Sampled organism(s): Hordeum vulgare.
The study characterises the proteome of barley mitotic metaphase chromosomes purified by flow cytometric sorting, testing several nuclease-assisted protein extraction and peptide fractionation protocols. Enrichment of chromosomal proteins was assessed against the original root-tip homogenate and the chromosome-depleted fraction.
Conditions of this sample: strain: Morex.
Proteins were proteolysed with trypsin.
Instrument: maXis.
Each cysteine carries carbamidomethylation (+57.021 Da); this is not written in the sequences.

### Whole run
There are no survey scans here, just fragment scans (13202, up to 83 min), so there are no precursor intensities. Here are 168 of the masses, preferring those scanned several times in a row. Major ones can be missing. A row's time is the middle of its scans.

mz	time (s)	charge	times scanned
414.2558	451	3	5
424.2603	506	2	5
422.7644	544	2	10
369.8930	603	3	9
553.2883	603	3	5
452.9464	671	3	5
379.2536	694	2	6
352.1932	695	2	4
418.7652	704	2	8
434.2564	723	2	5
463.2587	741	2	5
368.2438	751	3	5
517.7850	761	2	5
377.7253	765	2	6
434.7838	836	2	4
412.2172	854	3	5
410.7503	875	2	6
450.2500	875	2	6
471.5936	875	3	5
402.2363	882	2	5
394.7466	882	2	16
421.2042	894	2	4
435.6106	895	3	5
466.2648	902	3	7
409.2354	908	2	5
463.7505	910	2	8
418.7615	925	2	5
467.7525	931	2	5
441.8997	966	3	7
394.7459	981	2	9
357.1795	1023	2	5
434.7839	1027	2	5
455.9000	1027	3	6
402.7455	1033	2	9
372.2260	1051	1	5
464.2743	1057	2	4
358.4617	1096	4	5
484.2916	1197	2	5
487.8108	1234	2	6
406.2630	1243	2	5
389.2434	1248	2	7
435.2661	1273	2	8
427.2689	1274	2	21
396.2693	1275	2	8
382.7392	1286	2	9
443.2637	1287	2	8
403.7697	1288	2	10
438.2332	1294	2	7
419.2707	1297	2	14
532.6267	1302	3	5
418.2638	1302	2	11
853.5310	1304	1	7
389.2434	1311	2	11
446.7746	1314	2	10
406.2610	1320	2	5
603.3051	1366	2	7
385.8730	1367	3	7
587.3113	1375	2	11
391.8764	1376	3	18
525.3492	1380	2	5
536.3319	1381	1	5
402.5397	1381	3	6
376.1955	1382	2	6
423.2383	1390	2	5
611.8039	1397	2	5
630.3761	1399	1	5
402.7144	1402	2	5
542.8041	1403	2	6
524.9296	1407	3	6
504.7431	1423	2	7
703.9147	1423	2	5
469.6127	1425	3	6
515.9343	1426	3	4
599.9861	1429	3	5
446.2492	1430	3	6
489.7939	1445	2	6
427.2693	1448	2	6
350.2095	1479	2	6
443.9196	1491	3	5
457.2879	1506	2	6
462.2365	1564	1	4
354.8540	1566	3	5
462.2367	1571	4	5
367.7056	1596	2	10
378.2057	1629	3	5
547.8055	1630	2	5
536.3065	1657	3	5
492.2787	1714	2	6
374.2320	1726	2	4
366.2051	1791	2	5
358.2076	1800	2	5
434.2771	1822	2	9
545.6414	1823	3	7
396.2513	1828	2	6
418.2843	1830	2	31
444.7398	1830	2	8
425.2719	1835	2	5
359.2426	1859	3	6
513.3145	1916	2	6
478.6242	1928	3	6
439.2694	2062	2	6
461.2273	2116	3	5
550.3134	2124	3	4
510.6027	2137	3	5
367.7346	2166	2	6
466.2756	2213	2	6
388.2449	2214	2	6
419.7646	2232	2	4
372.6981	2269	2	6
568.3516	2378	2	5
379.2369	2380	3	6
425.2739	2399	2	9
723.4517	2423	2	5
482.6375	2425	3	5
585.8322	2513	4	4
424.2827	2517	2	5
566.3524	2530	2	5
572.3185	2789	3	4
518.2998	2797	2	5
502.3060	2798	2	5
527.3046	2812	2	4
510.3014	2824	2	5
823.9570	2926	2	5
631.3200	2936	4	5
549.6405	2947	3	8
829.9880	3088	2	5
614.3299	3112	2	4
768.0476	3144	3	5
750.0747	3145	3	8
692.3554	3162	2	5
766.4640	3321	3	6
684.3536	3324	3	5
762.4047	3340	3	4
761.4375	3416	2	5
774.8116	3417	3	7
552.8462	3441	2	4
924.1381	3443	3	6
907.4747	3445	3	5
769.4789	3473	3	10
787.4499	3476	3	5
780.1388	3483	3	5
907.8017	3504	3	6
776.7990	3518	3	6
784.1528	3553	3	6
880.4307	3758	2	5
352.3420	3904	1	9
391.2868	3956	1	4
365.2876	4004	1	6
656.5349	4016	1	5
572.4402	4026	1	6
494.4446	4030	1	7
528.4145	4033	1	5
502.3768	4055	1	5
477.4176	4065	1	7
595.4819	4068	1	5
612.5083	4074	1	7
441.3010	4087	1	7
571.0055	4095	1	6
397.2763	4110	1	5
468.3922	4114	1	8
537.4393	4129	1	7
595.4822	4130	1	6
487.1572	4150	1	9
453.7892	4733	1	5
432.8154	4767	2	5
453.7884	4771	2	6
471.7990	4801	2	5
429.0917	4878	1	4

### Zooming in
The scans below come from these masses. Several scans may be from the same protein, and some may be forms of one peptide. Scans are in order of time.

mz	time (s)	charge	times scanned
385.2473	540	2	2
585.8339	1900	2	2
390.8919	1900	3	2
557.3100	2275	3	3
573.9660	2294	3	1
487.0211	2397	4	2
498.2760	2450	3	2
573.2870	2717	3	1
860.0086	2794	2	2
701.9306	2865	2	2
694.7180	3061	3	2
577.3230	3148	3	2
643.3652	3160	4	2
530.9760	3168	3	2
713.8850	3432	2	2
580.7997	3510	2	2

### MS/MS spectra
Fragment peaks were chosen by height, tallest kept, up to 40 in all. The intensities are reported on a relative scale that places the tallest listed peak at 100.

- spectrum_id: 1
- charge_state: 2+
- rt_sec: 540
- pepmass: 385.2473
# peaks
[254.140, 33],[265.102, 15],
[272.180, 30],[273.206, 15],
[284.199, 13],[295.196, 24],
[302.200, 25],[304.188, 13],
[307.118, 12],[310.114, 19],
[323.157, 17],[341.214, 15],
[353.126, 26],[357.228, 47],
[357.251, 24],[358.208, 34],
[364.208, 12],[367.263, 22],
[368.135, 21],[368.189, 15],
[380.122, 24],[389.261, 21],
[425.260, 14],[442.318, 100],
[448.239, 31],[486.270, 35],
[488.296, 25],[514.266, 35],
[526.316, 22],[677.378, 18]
Peptide call: IAVEIPK
Certainty: 0.90
Source protein: Predicted protein (F2D7C8)
Fragment assignments: 357.251 -> y3, 284.199 -> b3, 526.316 -> b5

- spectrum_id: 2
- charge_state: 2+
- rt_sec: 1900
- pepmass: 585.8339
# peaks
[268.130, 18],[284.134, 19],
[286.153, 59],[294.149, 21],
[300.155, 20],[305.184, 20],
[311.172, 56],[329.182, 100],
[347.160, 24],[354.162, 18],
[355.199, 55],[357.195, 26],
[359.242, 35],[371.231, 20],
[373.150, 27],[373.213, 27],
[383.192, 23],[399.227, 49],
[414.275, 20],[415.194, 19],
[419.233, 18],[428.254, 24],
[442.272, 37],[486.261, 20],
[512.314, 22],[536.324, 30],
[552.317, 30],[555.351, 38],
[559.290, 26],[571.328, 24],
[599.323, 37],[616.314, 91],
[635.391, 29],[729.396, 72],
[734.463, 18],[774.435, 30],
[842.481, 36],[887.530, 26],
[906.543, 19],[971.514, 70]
Peptide call: AKELLGWEPK
Certainty: 0.99
Source protein: UDP-glucuronate decarboxylase (LOC123424748, F2CRL2)
Fragment assignments: 373.213 -> y3, 559.290 -> y4, 616.314 -> y5, 729.396 -> y6, 842.481 -> y7, 971.514 -> y8, 486.261 -> y8^2, 329.182 -> b3, 442.272 -> b4, 555.351 -> b5, 355.199 -> y3-18, 311.172 -> b3-18, 414.275 -> a4, 357.195 -> int(LGW), 371.231 -> int(KEL), 373.150 -> int(GWE)

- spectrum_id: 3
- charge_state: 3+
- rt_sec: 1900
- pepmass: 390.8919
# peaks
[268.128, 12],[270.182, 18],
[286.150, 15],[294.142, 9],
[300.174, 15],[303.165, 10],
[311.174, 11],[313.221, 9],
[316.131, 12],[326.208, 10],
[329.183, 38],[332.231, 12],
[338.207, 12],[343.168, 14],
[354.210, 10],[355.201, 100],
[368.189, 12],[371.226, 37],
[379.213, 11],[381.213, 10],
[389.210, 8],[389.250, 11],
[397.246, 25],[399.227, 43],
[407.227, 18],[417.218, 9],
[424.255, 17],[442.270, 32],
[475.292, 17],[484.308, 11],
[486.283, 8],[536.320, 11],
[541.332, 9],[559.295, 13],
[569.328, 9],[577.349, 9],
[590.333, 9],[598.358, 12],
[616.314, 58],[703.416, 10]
The same neutral mass as scan 2, at another charge and at about the same time. Shared peaks include that scan's b3, b4, y4 and y5.
Peptide call: AKELLGWEPK
Certainty: 0.90
Source protein: UDP-glucuronate decarboxylase (LOC123424748, F2CRL2)
Fragment assignments: 559.295 -> y4, 616.314 -> y5, 329.183 -> b3, 442.270 -> b4, 355.201 -> y3-18, 311.174 -> b3-18, 424.255 -> b4-18, 371.226 -> int(KEL)

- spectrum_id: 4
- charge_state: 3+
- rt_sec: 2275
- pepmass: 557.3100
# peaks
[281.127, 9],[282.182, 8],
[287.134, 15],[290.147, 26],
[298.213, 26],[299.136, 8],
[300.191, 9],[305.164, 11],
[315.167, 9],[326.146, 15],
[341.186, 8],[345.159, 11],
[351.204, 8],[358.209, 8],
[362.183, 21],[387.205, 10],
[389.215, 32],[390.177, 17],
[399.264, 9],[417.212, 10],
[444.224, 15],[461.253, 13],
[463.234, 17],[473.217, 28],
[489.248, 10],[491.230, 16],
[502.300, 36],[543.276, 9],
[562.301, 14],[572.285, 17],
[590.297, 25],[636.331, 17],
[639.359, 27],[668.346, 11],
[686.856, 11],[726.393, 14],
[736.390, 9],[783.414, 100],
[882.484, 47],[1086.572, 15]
Peptide call: VVVTGGAGFVGSHLVDR
Certainty: 0.99
Source protein: UDP-glucuronate decarboxylase (LOC123424748, F2CRL2)
Fragment assignments: 290.147 -> y2, 389.215 -> y3, 502.300 -> y4, 639.359 -> y5, 726.393 -> y6, 783.414 -> y7, 882.484 -> y8, 1086.572 -> y10, 636.331 -> y13^2, 686.856 -> y14^2, 736.390 -> y15^2, 298.213 -> b3, 399.264 -> b4, 282.182 -> int(VVT-18), 287.134 -> int(TGGA), 300.191 -> int(VVT), 315.167 -> int(VTGG)

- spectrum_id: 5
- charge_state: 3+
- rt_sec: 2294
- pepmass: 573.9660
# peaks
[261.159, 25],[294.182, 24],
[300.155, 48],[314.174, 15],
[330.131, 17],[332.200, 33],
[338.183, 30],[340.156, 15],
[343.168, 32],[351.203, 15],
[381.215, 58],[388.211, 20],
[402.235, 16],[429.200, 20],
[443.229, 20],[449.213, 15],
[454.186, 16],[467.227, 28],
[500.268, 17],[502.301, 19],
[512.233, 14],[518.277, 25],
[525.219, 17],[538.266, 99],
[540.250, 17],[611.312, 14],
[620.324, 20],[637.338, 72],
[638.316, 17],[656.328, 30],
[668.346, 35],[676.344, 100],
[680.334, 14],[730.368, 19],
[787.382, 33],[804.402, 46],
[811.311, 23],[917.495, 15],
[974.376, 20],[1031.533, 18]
Peptide call: FIAEVENLQGTHSFK
Certainty: 0.99
Source protein: diaminopimelate epimerase (LOC123398613, A0A8I6XPB3)
Fragment assignments: 294.182 -> y2, 381.215 -> y3, 518.277 -> y4, 676.344 -> y6, 804.402 -> y7, 917.495 -> y8, 1031.533 -> y9, 730.368 -> y13^2, 261.159 -> b2, 332.200 -> b3, 787.382 -> b14^2, 500.268 -> y4-18, 443.229 -> b4-18, 300.155 -> int(AEV), 314.174 -> int(IAE), 429.200 -> int(AEVE)

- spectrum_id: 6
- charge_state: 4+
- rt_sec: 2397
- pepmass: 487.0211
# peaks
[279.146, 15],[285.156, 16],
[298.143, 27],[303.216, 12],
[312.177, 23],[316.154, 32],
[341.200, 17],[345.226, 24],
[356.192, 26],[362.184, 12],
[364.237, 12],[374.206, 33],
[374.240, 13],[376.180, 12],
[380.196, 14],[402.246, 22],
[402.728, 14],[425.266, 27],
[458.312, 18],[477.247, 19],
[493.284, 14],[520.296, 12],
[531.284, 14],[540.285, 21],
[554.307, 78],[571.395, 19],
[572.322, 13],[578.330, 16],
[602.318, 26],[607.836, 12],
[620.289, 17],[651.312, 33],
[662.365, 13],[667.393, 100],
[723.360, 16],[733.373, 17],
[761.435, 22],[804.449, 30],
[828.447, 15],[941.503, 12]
Peptide call: SLDLSSKAPELHLEIHR
Certainty: 0.99
Source protein: Mitochondrial import receptor subunit TOM20 (A0A8I6WVR6)
Fragment assignments: 312.177 -> y2, 425.266 -> y3, 554.307 -> y4, 667.393 -> y5, 804.449 -> y6, 402.728 -> y6^2, 572.322 -> y9^2, 607.836 -> y10^2, 316.154 -> b3, 298.143 -> b3-18, 362.184 -> int(ELH-18), 364.237 -> int(LHL), 374.206 -> int(SSKA), 380.196 -> int(ELH), 477.247 -> int(PELH)

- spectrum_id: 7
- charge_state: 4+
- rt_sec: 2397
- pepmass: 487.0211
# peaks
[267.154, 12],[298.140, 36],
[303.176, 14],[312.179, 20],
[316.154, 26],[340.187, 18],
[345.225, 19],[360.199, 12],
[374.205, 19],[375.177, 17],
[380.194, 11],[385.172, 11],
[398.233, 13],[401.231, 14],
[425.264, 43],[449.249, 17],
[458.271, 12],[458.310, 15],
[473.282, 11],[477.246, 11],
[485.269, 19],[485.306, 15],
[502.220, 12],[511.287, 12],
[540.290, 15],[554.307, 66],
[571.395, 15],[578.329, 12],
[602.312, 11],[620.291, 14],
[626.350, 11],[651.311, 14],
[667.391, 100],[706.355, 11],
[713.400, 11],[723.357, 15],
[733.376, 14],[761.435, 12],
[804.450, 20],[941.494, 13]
Same precursor as scan 6 and at about the same time. The peaks in common include that scan's b3, y2, y3, y4, y5 and y6.
Peptide call: SLDLSSKAPELHLEIHR
Certainty: 0.90
Source protein: Mitochondrial import receptor subunit TOM20 (A0A8I6WVR6)
Fragment assignments: 312.179 -> y2, 425.264 -> y3, 554.307 -> y4, 667.391 -> y5, 804.450 -> y6, 316.154 -> b3, 298.140 -> b3-18, 340.187 -> int(PEL), 374.205 -> int(SSKA), 380.194 -> int(ELH), 477.246 -> int(PELH)

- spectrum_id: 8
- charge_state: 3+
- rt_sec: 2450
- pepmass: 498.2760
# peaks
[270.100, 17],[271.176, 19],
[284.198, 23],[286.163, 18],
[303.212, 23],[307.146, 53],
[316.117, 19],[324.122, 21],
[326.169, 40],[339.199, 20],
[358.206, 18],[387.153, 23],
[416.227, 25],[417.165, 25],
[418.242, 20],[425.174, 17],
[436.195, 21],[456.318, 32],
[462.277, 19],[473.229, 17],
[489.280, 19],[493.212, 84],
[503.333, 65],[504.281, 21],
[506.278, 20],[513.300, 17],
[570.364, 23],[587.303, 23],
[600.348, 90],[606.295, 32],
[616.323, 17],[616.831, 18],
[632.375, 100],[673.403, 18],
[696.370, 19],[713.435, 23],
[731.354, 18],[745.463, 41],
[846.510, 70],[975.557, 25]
Peptide call: LFAGEETLESLRK
Certainty: 0.99
Source protein: SAM-dependent MTase RsmB/NOP-type domain-containing protein (LOC123407033, A0A8I6YEF1)
Fragment assignments: 303.212 -> y2, 503.333 -> y4, 632.375 -> y5, 745.463 -> y6, 846.510 -> y7, 975.557 -> y8, 616.831 -> y11^2, 316.117 -> int(GEE), 387.153 -> int(AGEE), 417.165 -> int(GEET), 473.229 -> int(EETL)

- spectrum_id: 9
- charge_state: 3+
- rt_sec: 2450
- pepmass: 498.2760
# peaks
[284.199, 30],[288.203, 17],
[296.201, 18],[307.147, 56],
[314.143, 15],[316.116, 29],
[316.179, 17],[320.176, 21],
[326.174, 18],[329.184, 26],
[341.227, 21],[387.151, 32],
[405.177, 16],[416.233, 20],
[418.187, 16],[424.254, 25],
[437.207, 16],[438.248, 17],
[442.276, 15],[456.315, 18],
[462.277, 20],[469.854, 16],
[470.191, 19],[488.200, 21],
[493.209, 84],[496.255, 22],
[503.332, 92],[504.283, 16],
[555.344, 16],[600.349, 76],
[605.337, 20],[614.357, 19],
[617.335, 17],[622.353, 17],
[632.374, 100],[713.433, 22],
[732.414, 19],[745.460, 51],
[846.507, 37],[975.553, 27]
Same precursor as scan 8 and at about the same time. The peaks in common include scan 8's y4, y5, y6, y7 and y8.
Peptide call: LFAGEETLESLRK
Certainty: 0.90
Source protein: SAM-dependent MTase RsmB/NOP-type domain-containing protein (LOC123407033, A0A8I6YEF1)
Fragment assignments: 503.332 -> y4, 632.374 -> y5, 745.460 -> y6, 846.507 -> y7, 975.553 -> y8, 316.116 -> int(GEE), 387.151 -> int(AGEE), 405.177 -> int(FAGE)

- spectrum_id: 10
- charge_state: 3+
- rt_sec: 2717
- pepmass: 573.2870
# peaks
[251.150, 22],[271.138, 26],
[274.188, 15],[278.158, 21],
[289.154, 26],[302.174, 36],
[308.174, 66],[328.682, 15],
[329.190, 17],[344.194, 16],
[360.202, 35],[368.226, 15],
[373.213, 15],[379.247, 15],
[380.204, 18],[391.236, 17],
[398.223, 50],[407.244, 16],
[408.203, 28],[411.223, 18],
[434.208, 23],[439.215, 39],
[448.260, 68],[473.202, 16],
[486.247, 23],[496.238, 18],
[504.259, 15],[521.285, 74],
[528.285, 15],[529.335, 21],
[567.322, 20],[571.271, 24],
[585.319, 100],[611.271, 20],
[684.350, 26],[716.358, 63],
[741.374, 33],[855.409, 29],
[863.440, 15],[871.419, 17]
Peptide call: LHGVNYGNFMHGLMK
Certainty: 0.99
Source protein: 50S ribosomal protein L20 (F2EDJ1)
Fragment assignments: 278.158 -> y2, 391.236 -> y3, 448.260 -> y4, 585.319 -> y5, 716.358 -> y6, 863.440 -> y7, 251.150 -> b2, 308.174 -> b3, 407.244 -> b4, 521.285 -> b5, 684.350 -> b6, 741.374 -> b7, 855.409 -> b8, 504.259 -> b5-17, 379.247 -> a4, 408.203 -> int(HGVN), 434.208 -> int(GVNY), 439.215 -> int(MHGL), 473.202 -> int(FMHG)

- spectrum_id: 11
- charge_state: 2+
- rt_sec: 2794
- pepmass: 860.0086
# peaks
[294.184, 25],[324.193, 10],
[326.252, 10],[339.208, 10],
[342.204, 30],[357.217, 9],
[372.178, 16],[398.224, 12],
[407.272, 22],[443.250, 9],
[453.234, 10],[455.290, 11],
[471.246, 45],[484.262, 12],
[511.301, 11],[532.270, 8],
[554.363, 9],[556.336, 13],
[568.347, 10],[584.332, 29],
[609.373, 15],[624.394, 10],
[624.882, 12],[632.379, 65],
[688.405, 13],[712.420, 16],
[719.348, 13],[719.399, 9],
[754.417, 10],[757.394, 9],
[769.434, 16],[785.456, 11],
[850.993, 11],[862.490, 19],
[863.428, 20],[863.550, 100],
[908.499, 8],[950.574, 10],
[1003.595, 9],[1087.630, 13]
Peptide call: ELVELPLRHPQLFK
Certainty: 0.70
Runners-up: ELVELPLRHPQIFK, probability 0.25
I/L variants: identical fragment masses.
Source protein: Cell division cycle protein 48 homolog (LOC123449462, A0A8I6Y1N3)
Fragment assignments under the best match: 294.184 -> y2, 407.272 -> y3, 632.379 -> y5, 769.434 -> y6, 568.347 -> y9^2, 624.882 -> y10^2, 342.204 -> b3, 471.246 -> b4, 584.332 -> b5, 950.574 -> b8, 1087.630 -> b9, 908.499 -> y7-17, 511.301 -> y8-17^2, 324.193 -> b3-18, 453.234 -> b4-18, 443.250 -> a4, 556.336 -> a5, 850.993 -> parent-18^2, 455.290 -> int(LVEL)

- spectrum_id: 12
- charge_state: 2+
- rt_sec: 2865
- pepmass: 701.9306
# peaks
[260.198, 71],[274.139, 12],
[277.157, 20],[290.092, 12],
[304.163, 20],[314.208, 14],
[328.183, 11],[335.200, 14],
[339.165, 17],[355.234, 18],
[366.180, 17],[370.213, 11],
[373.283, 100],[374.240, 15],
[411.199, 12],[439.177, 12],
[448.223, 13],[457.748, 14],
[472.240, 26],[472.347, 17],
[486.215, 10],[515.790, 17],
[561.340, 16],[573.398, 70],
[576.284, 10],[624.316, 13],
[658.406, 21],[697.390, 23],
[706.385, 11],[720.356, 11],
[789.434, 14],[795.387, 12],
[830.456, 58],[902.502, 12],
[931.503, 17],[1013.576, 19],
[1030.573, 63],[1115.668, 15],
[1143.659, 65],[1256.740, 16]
Peptide call: LQLFRGDTVLLK
Certainty: 0.99
Source protein: Cell division cycle protein 48 homolog (LOC123449462, A0A8I6Y1N3)
Fragment assignments: 260.198 -> y2, 373.283 -> y3, 472.347 -> y4, 573.398 -> y5, 355.234 -> b3, 658.406 -> b5, 830.456 -> b7, 931.503 -> b8, 1030.573 -> b9, 515.790 -> b9^2, 1143.659 -> b10, 1256.740 -> b11, 1115.668 -> a10, 314.208 -> int(TVL)

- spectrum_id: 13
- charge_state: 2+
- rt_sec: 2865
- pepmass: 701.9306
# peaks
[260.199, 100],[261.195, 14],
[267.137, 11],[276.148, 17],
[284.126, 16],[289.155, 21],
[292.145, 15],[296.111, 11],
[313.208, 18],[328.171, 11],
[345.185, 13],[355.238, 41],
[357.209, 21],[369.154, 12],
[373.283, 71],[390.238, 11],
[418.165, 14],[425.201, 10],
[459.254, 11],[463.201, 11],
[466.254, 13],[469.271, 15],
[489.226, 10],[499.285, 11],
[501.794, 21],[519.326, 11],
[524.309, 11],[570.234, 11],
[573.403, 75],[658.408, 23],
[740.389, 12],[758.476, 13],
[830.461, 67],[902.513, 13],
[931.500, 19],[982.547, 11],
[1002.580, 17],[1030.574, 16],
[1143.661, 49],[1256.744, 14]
The same precursor as scan 12 and at about the same time. Recurring here: scan 12's b7, b8, b9, b10, b11, y2, y3 and y5.
Peptide call: LQLFRGDTVLLK
Certainty: 0.99
Source protein: Cell division cycle protein 48 homolog (LOC123449462, A0A8I6Y1N3)
Fragment assignments: 260.199 -> y2, 373.283 -> y3, 573.403 -> y5, 355.238 -> b3, 658.408 -> b5, 830.461 -> b7, 931.500 -> b8, 466.254 -> b8^2, 1030.574 -> b9, 1143.661 -> b10, 1256.744 -> b11, 1002.580 -> a9

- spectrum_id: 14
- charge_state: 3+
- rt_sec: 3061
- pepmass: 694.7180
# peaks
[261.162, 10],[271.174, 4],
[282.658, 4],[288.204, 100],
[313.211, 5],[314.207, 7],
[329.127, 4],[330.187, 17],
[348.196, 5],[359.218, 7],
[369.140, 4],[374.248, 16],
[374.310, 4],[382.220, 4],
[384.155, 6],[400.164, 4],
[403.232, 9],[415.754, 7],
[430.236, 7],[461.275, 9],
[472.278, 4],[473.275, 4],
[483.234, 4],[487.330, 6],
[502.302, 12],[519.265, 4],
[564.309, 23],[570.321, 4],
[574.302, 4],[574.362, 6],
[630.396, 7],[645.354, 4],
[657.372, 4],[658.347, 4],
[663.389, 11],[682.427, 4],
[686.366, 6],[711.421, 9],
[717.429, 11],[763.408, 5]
Peptide call: LFLLSHPDVDDLSKVDIR
Certainty: 0.99
Source protein: 26S proteasome regulatory subunit RPN7 (LOC123405553, F2CRI6)
Fragment assignments: 288.204 -> y2, 403.232 -> y3, 502.302 -> y4, 630.396 -> y5, 717.429 -> y6, 359.218 -> y6^2, 473.275 -> y8^2, 686.366 -> y12^2, 261.162 -> b2, 374.248 -> b3, 487.330 -> b4, 574.362 -> b5, 711.421 -> b6, 271.174 -> y2-17, 314.207 -> int(LLS), 461.275 -> int(FLLS)

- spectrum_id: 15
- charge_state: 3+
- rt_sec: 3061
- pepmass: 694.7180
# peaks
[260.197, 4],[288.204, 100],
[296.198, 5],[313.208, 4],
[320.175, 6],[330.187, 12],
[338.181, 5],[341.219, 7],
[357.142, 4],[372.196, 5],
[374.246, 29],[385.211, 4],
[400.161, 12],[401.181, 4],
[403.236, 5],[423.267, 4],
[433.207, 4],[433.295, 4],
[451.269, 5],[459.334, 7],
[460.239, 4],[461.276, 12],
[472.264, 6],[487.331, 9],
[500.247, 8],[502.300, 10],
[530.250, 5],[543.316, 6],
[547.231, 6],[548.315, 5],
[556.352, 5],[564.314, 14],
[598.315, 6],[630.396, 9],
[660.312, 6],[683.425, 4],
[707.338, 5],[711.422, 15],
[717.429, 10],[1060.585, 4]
The same precursor as scan 14 and at about the same time. Shared peaks include scan 14's b3, b4, b6, y2, y3, y4, y5 and y6.
Peptide call: LFLLSHPDVDDLSKVDIR
Certainty: 0.90
Source protein: 26S proteasome regulatory subunit RPN7 (LOC123405553, F2CRI6)
Fragment assignments: 288.204 -> y2, 403.236 -> y3, 502.300 -> y4, 630.396 -> y5, 717.429 -> y6, 374.246 -> b3, 487.331 -> b4, 711.422 -> b6, 556.352 -> b5-18, 459.334 -> a4, 683.425 -> a6, 451.269 -> int(LLSH), 461.276 -> int(FLLS)

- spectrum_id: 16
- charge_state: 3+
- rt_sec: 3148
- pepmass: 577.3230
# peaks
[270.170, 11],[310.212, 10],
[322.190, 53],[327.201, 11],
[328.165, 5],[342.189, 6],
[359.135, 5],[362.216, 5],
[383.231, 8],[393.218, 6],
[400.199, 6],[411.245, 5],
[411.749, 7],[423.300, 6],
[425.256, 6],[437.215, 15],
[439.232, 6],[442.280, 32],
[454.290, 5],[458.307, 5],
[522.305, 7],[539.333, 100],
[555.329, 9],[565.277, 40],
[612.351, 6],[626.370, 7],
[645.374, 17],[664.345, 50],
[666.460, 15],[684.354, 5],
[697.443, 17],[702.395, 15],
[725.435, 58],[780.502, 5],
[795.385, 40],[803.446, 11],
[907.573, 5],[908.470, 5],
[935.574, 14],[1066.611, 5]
Peptide call: VALRN[Deamidated]GLPLMVQDFR
Certainty: 0.95
Source protein: UDP-glucuronate decarboxylase (LOC123424748, F2CRL2)
Fragment assignments: 322.190 -> y2, 437.215 -> y3, 565.277 -> y4, 664.345 -> y5, 795.385 -> y6, 908.470 -> y7, 555.329 -> b5, 612.351 -> b6, 725.435 -> b7, 411.749 -> b8^2, 935.574 -> b9, 1066.611 -> b10, 697.443 -> a7, 907.573 -> a9, 342.189 -> int(PLM)

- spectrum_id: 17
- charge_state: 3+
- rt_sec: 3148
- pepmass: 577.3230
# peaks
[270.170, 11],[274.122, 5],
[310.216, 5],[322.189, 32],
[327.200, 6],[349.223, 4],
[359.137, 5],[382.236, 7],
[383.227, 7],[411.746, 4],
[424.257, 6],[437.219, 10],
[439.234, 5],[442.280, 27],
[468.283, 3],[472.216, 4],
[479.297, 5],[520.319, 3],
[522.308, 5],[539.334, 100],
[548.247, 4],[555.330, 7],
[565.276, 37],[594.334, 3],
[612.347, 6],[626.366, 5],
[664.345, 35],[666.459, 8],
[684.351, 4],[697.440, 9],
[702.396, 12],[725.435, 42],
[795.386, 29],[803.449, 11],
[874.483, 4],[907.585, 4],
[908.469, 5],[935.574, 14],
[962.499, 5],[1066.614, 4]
The same precursor as scan 16 and at about the same time. Recurring here: that scan's b9, b10, y2, y3, y4, y5, y6 and y7.
Peptide call: VALRN[Deamidated]GLPLMVQDFR
Certainty: 0.90
Source protein: UDP-glucuronate decarboxylase (LOC123424748, F2CRL2)
Fragment assignments: 322.189 -> y2, 437.219 -> y3, 565.276 -> y4, 664.345 -> y5, 795.386 -> y6, 908.469 -> y7, 555.330 -> b5, 612.347 -> b6, 725.435 -> b7, 411.746 -> b8^2, 935.574 -> b9, 1066.614 -> b10, 548.247 -> y4-17, 594.334 -> b6-18, 697.440 -> a7

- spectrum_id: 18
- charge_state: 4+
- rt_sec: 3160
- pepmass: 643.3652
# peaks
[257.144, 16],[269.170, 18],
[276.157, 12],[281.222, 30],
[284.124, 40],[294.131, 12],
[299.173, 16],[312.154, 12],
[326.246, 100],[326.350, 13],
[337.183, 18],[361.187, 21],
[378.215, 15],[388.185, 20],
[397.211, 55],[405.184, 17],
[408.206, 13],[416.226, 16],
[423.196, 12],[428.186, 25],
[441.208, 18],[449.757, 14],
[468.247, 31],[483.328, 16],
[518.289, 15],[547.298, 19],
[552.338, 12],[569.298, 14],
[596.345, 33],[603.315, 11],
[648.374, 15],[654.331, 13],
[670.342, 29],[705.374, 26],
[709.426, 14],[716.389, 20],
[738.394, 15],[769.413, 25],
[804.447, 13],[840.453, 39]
Peptide call: no reliable match

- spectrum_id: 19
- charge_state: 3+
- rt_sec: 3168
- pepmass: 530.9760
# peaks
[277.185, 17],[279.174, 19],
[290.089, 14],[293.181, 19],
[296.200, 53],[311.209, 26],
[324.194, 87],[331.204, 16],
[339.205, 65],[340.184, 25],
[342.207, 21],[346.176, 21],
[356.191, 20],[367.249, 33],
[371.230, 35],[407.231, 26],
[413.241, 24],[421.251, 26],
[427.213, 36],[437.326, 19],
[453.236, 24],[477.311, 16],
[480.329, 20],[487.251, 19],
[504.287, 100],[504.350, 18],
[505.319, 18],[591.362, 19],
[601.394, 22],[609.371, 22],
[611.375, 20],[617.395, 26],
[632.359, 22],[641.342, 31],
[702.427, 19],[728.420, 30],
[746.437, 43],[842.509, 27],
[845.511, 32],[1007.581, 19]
Peptide call: ELVELPLRHPQLF
Certainty: 0.50
Runners-up: ELVELPLRHPQIF, probability 0.50
I/L variants: identical fragment masses.
Source protein: Cell division cycle protein 48 homolog (LOC123449462, A0A8I6Y1N3)
Fragment assignments under the best match: 279.174 -> y2, 407.231 -> y3, 504.287 -> y4, 641.342 -> y5, 1007.581 -> y8, 342.207 -> b3, 487.251 -> y4-17, 324.194 -> b3-18, 453.236 -> b4-18, 339.205 -> int(PQL), 367.249 -> int(PLR)

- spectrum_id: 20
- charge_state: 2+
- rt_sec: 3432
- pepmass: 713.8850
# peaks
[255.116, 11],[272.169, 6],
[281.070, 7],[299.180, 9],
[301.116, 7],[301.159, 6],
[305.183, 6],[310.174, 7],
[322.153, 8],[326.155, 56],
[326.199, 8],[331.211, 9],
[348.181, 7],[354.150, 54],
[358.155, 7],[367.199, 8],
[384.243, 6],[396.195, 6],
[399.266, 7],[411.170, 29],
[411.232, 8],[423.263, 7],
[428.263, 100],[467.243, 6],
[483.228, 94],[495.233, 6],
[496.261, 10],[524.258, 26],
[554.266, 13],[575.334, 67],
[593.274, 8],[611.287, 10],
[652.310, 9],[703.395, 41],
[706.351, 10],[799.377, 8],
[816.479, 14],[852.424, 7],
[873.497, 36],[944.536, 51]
Peptide call: unknown

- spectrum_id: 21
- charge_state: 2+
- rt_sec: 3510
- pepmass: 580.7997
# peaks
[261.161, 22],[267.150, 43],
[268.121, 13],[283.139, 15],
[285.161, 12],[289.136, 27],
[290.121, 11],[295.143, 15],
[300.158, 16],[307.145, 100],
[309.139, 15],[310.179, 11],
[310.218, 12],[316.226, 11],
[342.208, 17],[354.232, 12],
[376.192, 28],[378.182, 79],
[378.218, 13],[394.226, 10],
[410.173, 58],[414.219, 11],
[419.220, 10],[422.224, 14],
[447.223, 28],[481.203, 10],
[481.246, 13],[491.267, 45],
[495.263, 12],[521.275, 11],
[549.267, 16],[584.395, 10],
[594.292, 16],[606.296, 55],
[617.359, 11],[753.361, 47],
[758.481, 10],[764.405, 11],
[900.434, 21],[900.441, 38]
Peptide call: LFFFDLACK
Certainty: 0.99
Source protein: Mitochondrial import receptor subunit TOM20 (A0A8I6WVR6)
Fragment assignments: 307.145 -> y2, 378.182 -> y3, 491.267 -> y4, 606.296 -> y5, 753.361 -> y6, 900.434 -> y7, 261.161 -> b2, 289.136 -> y2-18, 290.121 -> y2-17, 267.150 -> int(FF-28), 295.143 -> int(FF), 300.158 -> int(DLA), 410.173 -> int(FFD), 447.223 -> int(FDLA)

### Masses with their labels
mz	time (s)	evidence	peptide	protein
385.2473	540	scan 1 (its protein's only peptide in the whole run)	IAVEIPK	Predicted protein (F2D7C8) (rests on one peptide)
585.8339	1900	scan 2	AKELLGWEPK	UDP-glucuronate decarboxylase (F2CRL2)
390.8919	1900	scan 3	AKELLGWEPK	UDP-glucuronate decarboxylase (F2CRL2)
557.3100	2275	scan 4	VVVTGGAGFVGSHLVDR	UDP-glucuronate decarboxylase (F2CRL2)
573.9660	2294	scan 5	FIAEVENLQGTHSFK	diaminopimelate epimerase (A0A8I6XPB3)
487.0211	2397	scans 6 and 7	SLDLSSKAPELHLEIHR	Mitochondrial import receptor subunit TOM20 (A0A8I6WVR6)
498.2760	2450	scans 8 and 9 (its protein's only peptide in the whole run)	LFAGEETLESLRK	SAM-dependent MTase RsmB/NOP-type domain-containing protein (A0A8I6YEF1) (rests on one peptide)
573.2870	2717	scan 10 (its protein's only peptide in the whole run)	LHGVNYGNFMHGLMK	50S ribosomal protein L20 (F2EDJ1) (rests on one peptide)
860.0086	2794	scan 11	ELVELPLRHPQLFK (I or L uncertain)	Cell division cycle protein 48 homolog (A0A8I6Y1N3)
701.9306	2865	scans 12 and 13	LQLFRGDTVLLK	Cell division cycle protein 48 homolog (A0A8I6Y1N3)
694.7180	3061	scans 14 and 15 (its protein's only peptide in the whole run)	LFLLSHPDVDDLSKVDIR	26S proteasome regulatory subunit RPN7 (F2CRI6) (rests on one peptide)
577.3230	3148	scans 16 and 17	VALRN[Deamidated]GLPLMVQDFR	UDP-glucuronate decarboxylase (F2CRL2)
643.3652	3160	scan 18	not assigned	-
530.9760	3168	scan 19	ELVELPLRHPQLF (I or L uncertain)	Cell division cycle protein 48 homolog (A0A8I6Y1N3)
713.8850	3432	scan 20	not assigned	-
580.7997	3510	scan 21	LFFFDLACK	Mitochondrial import receptor subunit TOM20 (A0A8I6WVR6)

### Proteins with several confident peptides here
- Scans 2, 3, 4, 16 and 17: 3 peptides of UDP-glucuronate decarboxylase (LOC123424748, F2CRL2). These scans cover residues 119-135 and 396-420 of its 436 residues.
- Scans 6, 7 and 21: 2 peptides of Mitochondrial import receptor subunit TOM20 (A0A8I6WVR6). These scans cover residues 112-120 and 227-243 of its 312 residues.
- Scans 11, 12, 13 and 19: 3 peptides of Cell division cycle protein 48 homolog (LOC123449462, A0A8I6Y1N3). These scans cover residues 62-73 and 230-243 of its 817 residues.